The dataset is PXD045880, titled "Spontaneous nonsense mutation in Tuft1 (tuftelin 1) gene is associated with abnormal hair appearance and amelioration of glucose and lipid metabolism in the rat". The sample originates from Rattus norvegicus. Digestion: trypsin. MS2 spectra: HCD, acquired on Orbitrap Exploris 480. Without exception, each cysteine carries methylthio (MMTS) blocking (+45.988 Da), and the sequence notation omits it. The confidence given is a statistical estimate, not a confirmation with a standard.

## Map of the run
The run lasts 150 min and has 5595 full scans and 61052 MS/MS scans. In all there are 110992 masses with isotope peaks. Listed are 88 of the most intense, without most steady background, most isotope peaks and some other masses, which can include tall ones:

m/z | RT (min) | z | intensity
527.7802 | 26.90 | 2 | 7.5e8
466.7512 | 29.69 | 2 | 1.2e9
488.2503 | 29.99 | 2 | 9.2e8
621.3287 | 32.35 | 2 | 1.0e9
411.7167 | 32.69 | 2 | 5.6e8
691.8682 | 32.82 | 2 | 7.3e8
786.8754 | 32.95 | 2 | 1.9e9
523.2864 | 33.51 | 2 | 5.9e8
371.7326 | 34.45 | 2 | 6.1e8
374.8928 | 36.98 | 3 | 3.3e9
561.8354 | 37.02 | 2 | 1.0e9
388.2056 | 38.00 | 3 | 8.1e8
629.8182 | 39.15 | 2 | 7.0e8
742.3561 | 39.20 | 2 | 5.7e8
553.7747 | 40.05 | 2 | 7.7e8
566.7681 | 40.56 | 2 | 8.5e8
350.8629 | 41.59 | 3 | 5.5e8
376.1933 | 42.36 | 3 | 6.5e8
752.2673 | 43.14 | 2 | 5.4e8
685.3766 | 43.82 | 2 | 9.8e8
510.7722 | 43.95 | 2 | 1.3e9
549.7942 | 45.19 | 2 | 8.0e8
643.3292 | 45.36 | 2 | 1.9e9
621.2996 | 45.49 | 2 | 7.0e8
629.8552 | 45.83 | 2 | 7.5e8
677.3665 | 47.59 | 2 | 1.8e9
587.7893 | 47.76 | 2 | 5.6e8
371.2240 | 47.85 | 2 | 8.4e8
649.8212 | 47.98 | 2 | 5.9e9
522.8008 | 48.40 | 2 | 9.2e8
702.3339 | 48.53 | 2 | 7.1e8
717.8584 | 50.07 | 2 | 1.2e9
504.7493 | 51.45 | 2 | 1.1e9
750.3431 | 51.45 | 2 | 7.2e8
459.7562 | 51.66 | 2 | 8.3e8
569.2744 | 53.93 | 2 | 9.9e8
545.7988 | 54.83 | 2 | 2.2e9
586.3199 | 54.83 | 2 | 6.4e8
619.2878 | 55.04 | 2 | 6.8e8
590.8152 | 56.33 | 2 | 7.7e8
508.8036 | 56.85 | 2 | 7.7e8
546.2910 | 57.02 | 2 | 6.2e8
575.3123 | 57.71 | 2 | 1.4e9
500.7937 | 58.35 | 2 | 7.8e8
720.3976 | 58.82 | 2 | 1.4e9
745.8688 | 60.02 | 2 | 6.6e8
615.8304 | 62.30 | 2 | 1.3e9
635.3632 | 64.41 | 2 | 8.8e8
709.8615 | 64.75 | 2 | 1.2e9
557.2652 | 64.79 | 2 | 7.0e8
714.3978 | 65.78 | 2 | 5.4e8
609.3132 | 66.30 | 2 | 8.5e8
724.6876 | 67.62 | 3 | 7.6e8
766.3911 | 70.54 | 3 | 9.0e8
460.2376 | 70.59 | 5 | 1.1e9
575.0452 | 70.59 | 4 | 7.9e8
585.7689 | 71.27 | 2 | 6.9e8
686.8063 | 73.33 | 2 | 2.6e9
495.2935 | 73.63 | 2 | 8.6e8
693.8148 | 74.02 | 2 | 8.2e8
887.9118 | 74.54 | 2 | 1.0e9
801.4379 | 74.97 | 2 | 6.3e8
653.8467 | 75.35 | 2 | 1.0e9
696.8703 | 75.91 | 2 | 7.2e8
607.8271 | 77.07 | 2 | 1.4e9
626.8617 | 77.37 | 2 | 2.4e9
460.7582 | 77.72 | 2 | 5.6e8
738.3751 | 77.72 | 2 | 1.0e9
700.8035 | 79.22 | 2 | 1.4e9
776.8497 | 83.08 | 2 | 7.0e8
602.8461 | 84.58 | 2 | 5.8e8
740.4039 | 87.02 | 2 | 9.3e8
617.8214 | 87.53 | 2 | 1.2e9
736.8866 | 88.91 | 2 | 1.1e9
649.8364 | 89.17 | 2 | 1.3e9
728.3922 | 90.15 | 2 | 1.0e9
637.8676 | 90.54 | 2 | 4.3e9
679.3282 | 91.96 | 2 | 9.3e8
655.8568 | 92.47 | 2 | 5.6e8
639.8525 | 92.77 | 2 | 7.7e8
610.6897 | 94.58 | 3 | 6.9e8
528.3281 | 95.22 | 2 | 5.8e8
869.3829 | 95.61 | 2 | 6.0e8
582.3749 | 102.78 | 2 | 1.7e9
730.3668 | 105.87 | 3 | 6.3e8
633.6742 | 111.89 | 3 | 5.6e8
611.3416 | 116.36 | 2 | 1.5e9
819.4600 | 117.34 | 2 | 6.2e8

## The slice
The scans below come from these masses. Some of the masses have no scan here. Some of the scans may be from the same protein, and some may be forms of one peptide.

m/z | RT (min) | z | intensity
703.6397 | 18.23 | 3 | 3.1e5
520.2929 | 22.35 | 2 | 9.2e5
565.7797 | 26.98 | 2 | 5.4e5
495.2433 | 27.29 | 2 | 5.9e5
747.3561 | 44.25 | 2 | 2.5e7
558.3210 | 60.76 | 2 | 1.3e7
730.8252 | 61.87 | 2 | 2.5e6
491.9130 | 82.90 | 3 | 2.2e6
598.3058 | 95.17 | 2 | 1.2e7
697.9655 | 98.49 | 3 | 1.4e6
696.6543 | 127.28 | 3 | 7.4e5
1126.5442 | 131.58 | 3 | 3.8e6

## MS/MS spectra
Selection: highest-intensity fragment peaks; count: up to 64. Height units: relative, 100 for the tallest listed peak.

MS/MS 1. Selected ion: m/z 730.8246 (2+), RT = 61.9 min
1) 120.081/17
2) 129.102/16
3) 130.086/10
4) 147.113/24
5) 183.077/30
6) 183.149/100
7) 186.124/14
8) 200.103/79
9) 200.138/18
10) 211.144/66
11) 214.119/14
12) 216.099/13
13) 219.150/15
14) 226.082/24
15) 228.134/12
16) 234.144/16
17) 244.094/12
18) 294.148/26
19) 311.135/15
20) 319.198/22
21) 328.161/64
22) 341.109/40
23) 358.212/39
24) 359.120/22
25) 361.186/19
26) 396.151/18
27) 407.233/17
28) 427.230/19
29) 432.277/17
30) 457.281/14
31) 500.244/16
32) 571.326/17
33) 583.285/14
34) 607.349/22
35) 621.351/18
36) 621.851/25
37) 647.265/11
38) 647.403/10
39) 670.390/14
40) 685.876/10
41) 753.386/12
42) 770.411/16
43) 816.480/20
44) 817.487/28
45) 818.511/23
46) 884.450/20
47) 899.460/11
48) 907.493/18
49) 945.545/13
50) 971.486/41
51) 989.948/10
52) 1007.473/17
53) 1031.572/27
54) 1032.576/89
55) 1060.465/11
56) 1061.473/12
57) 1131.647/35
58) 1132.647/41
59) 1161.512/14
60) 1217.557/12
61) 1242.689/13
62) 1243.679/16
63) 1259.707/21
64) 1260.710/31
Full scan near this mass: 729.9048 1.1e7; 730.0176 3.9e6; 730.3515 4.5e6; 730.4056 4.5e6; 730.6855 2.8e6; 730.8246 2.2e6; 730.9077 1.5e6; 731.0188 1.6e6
Labelled peaks: 129.102 y1-H2O | 130.086 y1-NH3 | 147.113 y1 | 216.099 a2 | 226.082 b2-H2O | 244.094 b2 | 294.148 y2 | 341.109 b3-H2O | 359.120 b3 | 407.233 y3 | 607.349 y5 | 753.386 y6-NH3 | 770.411 y6 | 884.450 y7 | 907.493 y8-CH4SO | 971.486 y8 | 1217.557 y10
Rank 1: ENDMSNYSLLM(ox)K (secure)
From: Sulfotransferase 2A1 (Sult2a1, P15709)
Likely co-fragmented peptide: AQQVSQGLDVLTAK [z=2] - 200.103 b2 | 319.198 y3 | 328.161 b3 | 427.230 b4 | 816.480 y8 | 1031.572 y10

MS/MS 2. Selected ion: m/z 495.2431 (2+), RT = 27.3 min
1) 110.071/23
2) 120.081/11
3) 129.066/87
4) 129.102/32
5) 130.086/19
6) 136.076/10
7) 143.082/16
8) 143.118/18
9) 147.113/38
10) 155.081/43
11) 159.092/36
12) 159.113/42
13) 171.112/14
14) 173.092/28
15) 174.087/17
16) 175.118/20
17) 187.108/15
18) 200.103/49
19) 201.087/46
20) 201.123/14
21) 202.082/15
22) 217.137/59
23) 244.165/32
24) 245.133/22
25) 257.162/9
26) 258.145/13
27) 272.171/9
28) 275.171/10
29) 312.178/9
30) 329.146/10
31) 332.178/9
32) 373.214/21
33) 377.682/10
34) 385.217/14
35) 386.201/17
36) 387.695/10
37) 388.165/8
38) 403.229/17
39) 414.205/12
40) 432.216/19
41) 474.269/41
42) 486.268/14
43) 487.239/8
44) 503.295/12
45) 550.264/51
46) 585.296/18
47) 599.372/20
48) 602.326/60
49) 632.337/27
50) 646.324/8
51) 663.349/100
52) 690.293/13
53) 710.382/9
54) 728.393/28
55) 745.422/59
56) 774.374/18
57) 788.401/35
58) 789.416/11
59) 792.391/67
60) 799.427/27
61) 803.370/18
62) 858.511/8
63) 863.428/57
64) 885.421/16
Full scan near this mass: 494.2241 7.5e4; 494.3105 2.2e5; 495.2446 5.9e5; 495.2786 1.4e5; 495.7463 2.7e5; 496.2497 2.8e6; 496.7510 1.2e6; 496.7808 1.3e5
Labelled peaks: 159.092 imm W | 174.087 a2 | 175.118 y1 | 202.082 b2 | 272.171 y2 | 373.214 y3 | 388.165 b3 | 474.269 y4 | 585.296 y5-NH3 | 602.326 y5 | 788.401 y6
Rank 1: NSWQTTPR (secure)
From: hyaluronoglucosaminidase (Cemip2, A0A0G2JZA7)

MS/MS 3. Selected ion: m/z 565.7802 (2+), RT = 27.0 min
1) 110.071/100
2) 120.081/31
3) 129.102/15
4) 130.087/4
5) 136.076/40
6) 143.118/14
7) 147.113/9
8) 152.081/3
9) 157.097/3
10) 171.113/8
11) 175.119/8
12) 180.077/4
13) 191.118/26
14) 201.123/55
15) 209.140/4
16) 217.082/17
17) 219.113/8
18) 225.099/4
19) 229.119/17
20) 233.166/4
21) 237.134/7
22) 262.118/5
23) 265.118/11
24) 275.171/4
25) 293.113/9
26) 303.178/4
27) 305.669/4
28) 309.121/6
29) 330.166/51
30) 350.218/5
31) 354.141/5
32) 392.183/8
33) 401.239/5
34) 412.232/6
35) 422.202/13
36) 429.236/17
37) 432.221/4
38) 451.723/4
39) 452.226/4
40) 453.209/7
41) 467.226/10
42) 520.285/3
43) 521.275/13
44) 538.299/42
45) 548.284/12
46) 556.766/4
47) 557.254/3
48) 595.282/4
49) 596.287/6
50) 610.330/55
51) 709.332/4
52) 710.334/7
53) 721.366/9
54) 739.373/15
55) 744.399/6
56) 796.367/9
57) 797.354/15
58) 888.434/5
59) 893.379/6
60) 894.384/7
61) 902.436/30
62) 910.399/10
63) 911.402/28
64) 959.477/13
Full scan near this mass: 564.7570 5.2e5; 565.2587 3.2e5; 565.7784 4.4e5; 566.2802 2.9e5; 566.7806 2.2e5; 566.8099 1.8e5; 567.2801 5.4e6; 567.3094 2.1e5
Labelled peaks: 110.071 imm H | 129.102 y1-H2O | 130.087 y1-NH3 | 136.076 imm Y | 147.113 y1 | 201.123 a2 | 229.119 b2 | 265.118 int. YE-CO | 275.171 y3 | 293.113 int. YE | 305.669 y6++ | 392.183 b3 | 412.232 y4 | 451.723 y8++ | 610.330 y6 | 721.366 y7-H2O | 739.373 y7 | 902.436 y8
Rank 1: DLYEPTHGAK (secure)
From: Bifunctional 3'-phosphoadenosine 5'-phosphosulfate synthase 1 (Papss1, A0A0G2K0L0)

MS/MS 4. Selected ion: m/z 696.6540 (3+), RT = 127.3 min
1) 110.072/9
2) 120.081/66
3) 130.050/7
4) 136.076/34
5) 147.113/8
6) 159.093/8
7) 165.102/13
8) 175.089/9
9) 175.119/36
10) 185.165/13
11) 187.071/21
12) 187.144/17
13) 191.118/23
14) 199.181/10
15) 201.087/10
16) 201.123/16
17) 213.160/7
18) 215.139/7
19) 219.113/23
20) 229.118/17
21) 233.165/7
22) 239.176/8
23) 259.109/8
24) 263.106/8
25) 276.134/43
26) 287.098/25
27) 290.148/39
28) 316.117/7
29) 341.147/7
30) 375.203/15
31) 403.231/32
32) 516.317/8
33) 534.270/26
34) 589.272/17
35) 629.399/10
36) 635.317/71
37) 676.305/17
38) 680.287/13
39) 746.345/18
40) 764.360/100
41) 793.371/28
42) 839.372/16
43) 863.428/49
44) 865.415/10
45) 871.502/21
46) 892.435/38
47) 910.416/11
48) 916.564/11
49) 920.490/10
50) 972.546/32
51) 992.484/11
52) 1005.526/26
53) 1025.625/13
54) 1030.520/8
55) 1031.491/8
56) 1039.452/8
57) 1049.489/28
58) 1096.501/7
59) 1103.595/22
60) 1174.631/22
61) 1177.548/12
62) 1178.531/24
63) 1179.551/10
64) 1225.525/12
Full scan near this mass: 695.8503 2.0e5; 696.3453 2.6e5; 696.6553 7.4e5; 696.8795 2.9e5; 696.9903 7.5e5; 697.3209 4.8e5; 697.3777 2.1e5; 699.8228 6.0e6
Labelled peaks: 120.081 imm F | 136.076 imm Y | 159.093 imm W | 175.119 y1 | 187.071 int. EG | 201.087 int. AE | 201.123 int. EV-CO | 229.118 int. EV | 259.109 b2-NH3 | 276.134 b2 | 290.148 y2 | 316.117 int. EGE | 375.203 b3 | 403.231 y3 | 534.270 y4 | 635.317 y5 | 676.305 b5 | 746.345 y6-H2O | 764.360 y6 | 839.372 b6 | 863.428 y7 | 910.416 b7 | 1031.491 y9-H2O | 1039.452 b8 | 1049.489 y9 | 1178.531 y10 | 1225.525 b10
Rank 1: FQVWDYAEGEVETMLDR (secure)
From: 5-hydroxymethyl-dUMP N-hydrolase (Dnph1, O35820)

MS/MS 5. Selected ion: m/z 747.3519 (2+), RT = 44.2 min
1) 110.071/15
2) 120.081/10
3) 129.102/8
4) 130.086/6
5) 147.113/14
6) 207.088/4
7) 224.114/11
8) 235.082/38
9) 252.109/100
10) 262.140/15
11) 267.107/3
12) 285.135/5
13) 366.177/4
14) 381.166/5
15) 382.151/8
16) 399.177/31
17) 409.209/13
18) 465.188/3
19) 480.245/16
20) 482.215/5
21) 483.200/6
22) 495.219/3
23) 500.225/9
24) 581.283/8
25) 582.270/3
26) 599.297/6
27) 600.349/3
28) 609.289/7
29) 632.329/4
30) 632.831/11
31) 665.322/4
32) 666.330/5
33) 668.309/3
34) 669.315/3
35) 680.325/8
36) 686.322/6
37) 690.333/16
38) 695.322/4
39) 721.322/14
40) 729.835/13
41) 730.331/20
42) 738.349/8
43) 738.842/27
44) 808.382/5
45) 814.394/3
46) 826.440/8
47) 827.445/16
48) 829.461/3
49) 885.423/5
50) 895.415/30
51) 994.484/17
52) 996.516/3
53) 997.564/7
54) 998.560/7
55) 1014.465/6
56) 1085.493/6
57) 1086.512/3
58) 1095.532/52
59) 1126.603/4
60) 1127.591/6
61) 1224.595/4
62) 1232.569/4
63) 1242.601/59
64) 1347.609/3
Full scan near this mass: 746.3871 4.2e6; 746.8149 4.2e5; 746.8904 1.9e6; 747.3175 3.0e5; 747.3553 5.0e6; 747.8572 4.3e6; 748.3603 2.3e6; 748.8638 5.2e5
Labelled peaks: 110.071 imm H | 120.081 imm F | 129.102 y1-H2O | 130.086 y1-NH3 | 147.113 y1 | 224.114 a2 | 235.082 b2-NH3 | 252.109 b2 | 262.140 y2 | 285.135 int. HF | 381.166 b3-H2O | 382.151 b3-NH3 | 399.177 b3 | 409.209 y3 | 480.245 y4 | 482.215 b4-H2O | 483.200 b4-NH3 | 500.225 b4 | 581.283 b5-H2O | 582.270 b5-NH3 | 599.297 b5 | 609.289 y5 | 668.309 b6-H2O | 680.325 y6 | 686.322 b6 | 690.333 y12++ | 738.349 precursor-H2O++ | 738.842 precursor-NH3++ | 808.382 y7 | 885.423 b8 | 895.415 y8 | 994.484 y9 | 1014.465 b9 | 1085.493 b10 | 1095.532 y10 | 1224.595 y11-H2O | 1232.569 b11 | 1242.601 y11
Rank 1: NHFTVSQAEAFDK (secure)
From: Sulfotransferase 2A1 (Sult2a1, P15709)

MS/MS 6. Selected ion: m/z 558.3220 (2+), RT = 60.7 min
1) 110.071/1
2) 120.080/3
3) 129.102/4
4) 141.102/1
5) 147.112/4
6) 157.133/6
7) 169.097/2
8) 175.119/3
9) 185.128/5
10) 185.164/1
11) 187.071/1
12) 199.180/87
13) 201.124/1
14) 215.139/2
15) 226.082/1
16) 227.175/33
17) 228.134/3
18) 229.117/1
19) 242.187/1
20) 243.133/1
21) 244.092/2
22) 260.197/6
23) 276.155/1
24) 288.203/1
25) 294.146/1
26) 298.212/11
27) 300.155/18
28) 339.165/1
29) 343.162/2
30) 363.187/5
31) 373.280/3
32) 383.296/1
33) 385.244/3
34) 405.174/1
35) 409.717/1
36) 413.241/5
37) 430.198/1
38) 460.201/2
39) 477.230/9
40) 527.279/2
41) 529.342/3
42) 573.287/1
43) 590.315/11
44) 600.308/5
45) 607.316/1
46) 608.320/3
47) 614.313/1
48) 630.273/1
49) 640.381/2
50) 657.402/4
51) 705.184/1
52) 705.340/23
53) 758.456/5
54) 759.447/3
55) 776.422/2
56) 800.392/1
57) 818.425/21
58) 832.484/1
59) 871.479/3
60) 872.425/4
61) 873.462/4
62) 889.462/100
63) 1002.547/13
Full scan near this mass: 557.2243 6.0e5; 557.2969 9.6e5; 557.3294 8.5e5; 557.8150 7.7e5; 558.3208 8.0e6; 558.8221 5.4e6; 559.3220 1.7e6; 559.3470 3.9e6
Labelled peaks: 129.102 y1-H2O | 147.112 y1 | 157.133 int. IA-CO | 185.128 int. IA | 199.180 a2 | 201.124 int. ID-CO | 227.175 b2 | 228.134 int. IN | 229.117 int. ID | 276.155 y2 | 298.212 b3 | 300.155 int. AID | 343.162 int. DIN | 363.187 y3 | 409.717 y7++ | 413.241 int. IAID | 460.201 y4-NH3 | 477.230 y4 | 573.287 y5-NH3 | 590.315 y5 | 705.340 y6 | 818.425 y7 | 889.462 y8 | 1002.547 y9
Rank 1: IIAIDINSEK (secure)
From: All-trans-retinol dehydrogenase [NAD(+)] ADH4 (Adh4, Q64563)

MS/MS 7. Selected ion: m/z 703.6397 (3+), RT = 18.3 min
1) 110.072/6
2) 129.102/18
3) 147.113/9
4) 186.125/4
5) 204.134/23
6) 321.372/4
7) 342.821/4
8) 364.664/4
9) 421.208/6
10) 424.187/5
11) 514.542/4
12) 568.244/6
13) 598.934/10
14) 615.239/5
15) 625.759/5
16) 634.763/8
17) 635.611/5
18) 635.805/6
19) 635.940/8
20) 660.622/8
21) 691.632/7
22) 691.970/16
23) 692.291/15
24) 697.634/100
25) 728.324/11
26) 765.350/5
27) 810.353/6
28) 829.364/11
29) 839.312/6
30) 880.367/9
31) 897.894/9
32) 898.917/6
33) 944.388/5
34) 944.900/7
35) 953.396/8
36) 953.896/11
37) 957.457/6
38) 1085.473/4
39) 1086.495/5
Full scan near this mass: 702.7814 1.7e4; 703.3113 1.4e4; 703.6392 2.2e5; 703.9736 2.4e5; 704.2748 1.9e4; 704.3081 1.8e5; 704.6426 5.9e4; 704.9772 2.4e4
Labelled peaks: 110.072 imm H | 129.102 y1-H2O | 147.113 y1 | 186.125 y2-H2O | 204.134 y2 | 364.664 y6++ | 421.208 y7++ | 568.244 b10-H2O++ | 598.934 y15+++ | 625.759 b11-H2O++ | 634.763 b11++ | 635.805 y11++ | 660.622 y17+++ | 697.634 precursor-H2O+++ | 728.324 y6 | 829.364 y14++ | 839.312 b7 | 880.367 b15-NH3++ | 897.894 y15++ | 944.388 b16-H2O++ | 953.396 b16++ | 953.896 b16++ isotope | 1085.473 y9
Rank 1: EGQHEEEGKEDLHEEEGK (probable)
From: High mobility group nucleosome-binding domain-containing protein 5 (Hmgn5, B4F777)

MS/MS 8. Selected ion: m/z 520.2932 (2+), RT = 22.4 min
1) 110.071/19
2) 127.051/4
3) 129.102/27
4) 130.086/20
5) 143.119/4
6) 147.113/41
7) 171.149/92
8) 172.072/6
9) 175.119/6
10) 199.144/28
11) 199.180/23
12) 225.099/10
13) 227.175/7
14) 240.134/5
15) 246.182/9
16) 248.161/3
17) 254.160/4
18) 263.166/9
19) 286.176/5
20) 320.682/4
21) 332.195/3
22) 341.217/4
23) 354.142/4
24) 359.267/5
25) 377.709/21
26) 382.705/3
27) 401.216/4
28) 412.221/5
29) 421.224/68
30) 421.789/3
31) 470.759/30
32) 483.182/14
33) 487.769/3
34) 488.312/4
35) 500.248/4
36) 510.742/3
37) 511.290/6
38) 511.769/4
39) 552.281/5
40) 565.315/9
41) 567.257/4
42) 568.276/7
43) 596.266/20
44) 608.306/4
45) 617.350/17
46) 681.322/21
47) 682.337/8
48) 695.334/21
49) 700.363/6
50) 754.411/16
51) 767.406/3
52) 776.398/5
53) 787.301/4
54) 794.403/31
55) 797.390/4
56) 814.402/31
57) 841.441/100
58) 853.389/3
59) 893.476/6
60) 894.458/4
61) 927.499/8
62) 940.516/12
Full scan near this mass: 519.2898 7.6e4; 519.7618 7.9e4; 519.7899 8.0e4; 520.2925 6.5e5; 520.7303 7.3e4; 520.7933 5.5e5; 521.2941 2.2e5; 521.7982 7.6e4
Labelled peaks: 110.071 imm H | 129.102 y1-H2O | 130.086 y1-NH3 | 147.113 y1 | 171.149 a2 | 199.144 b2 | 225.099 int. SH | 246.182 y2 | 286.176 b3 | 354.142 int. SHE | 359.267 y3 | 377.709 y6++ | 412.221 y7-H2O++ | 421.224 y7++ | 470.759 y8++ | 483.182 int. SHEE | 488.312 y4 | 511.290 precursor-H2O++ | 552.281 b5 | 617.350 y5 | 681.322 b6 | 754.411 y6 | 776.398 b7-H2O | 794.403 b7 | 841.441 y7 | 893.476 b8 | 940.516 y8
Rank 1: VVSHEEIVK (secure)
From: P-type phospholipid transporter (Abcb1a, A0A9K3Y745)

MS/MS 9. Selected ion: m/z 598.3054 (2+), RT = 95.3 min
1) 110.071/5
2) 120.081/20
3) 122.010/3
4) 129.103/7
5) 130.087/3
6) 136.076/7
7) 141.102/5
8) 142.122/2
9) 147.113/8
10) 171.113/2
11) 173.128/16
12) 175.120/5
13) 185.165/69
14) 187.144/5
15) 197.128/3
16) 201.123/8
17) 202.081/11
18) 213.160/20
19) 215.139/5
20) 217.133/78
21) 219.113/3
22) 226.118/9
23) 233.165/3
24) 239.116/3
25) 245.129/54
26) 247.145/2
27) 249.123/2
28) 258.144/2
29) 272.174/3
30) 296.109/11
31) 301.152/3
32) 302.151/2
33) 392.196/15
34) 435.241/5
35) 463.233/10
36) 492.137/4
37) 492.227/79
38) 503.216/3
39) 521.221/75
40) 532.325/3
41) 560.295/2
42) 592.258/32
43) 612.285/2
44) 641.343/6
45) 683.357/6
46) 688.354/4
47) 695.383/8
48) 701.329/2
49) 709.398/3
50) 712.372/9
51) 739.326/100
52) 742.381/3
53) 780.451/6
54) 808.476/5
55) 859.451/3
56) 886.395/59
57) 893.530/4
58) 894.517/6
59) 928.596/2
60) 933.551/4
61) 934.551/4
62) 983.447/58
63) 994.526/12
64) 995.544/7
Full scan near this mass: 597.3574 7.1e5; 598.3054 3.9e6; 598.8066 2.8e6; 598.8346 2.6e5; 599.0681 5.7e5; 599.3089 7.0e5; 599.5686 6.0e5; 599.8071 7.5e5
Labelled peaks: 120.081 imm F | 129.103 y1-H2O | 130.087 y1-NH3 | 147.113 y1 | 185.165 a2 | 213.160 b2 | 217.133 int. PF-CO | 219.113 int. FA | 226.118 int. PQ | 245.129 int. PF | 296.109 y2 | 392.196 int. PFF | 463.233 int. PFFA | 492.227 y8++ | 521.221 y4 | 592.258 y5 | 739.326 y6 | 886.395 y7 | 983.447 y8
Rank 1: VIPFFAPQCK (secure)
From: All-trans-retinol dehydrogenase [NAD(+)] ADH4 (Adh4, Q64563)

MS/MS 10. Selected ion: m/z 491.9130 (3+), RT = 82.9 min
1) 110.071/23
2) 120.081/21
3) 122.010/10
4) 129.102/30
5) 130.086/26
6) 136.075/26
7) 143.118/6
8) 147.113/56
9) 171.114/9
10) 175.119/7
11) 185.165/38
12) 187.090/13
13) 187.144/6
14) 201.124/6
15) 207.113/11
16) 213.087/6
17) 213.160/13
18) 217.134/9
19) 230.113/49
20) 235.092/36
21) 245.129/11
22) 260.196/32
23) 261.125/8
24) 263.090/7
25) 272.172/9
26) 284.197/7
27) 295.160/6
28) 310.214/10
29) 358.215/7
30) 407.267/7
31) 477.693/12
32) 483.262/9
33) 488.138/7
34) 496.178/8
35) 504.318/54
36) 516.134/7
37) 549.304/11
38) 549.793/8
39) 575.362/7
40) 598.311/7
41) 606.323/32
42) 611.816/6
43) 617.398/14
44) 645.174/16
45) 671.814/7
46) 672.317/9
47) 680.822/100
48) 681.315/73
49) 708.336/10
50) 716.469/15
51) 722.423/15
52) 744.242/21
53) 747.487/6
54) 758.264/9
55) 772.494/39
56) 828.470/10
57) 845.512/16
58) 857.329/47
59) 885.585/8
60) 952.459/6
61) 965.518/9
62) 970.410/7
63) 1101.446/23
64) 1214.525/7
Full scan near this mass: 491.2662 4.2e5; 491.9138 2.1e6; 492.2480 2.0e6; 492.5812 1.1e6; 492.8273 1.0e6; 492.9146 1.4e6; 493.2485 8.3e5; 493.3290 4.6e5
Labelled peaks: 110.071 imm H | 120.081 imm F | 129.102 y1-H2O | 130.086 y1-NH3 | 147.113 y1 | 185.165 int. VL-CO | 213.160 int. VL | 217.134 int. PF-CO | 235.092 a2 | 245.129 int. PF | 260.196 y2 | 263.090 b2 | 310.214 int. VLP | 358.215 int. LPF | 407.267 y3 | 496.178 int. NDHE | 504.318 y4 | 516.134 int. CNDH | 549.304 y9++ | 606.323 y10++ | 617.398 y5 | 671.814 y11-H2O++ | 672.317 y11-NH3++ | 680.822 y11++ | 716.469 y6 | 758.264 b6 | 845.512 y7 | 857.329 b7 | 970.410 b8 | 1214.525 b10
Rank 1: LCNDHEVLPFIK (secure)
From: Heterogeneous nuclear ribonucleoprotein L-like (Hnrnpll, A0ABK0M262)

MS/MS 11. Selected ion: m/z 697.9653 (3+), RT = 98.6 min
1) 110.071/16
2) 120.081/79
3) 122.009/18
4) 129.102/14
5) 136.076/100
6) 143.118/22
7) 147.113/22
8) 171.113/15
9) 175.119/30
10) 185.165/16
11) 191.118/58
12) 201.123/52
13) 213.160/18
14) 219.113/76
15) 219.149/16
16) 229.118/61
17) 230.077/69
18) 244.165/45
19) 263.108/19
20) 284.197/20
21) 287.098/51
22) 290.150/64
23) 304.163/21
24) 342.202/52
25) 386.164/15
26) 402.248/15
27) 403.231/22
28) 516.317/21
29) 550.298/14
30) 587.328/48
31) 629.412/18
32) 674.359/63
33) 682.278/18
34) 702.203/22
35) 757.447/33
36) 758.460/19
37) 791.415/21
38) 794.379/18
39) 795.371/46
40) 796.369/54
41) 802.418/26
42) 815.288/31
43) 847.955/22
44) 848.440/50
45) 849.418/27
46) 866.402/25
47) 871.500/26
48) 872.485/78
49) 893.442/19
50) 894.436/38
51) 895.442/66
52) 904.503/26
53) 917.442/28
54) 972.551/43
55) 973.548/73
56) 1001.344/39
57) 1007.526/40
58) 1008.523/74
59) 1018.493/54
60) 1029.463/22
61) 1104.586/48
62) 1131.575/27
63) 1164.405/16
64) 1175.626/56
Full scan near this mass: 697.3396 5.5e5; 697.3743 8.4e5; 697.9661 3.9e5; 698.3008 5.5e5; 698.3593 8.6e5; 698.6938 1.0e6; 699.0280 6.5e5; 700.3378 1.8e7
Labelled peaks: 122.009 a1 | 129.102 y1-H2O | 136.076 imm Y | 147.113 y1 | 244.165 y2 | 342.202 y6-NH3++ | 757.447 y7 | 796.369 y14++ | 872.485 y8
Rank 1: CSYTEEAQCIDGTIEIPK (probable)
From: Beta-2-glycoprotein 1 (Apoh, P26644)
Likely co-fragmented peptide: DLLVTGAYEITDQSGGAGGLR [z=3] - 175.119 y1 | 229.118 b2 | 402.248 y4 | 587.328 y7 | 674.359 y8 | 802.418 y9 | 917.442 y10 | 1018.493 y11 | 1131.575 y12

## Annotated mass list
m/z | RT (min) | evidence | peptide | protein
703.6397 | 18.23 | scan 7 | EGQHEEEGKEDLHEEEGK | Hmgn5
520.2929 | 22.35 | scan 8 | VVSHEEIVK | Abcb1a
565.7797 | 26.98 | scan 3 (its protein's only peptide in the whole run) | DLYEPTHGAK | Papss1 (rests on one peptide)
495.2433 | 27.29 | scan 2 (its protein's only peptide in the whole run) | NSWQTTPR | Cemip2 (rests on one peptide)
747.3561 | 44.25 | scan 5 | NHFTVSQAEAFDK | Sult2a1
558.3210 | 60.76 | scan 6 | IIAIDINSEK | Adh4
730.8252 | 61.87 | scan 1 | ENDMSNYSLLM(ox)K | Sult2a1
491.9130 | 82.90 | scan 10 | LCNDHEVLPFIK | Hnrnpll
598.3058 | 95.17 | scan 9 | VIPFFAPQCK | Adh4
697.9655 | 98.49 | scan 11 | CSYTEEAQCIDGTIEIPK | Apoh
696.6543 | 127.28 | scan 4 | FQVWDYAEGEVETMLDR | Dnph1
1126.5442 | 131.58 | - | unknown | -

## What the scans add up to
- Scans 1 and 5: 2 peptides of Sulfotransferase 2A1 (Sult2a1, P15709). These scans cover residues 224-235 and 255-267 of its 284 residues.
- Scans 6 and 9: 2 peptides of All-trans-retinol dehydrogenase [NAD(+)] ADH4 (Adh4, Q64563). These scans cover residues 90-99 and 224-233 of its 377 residues.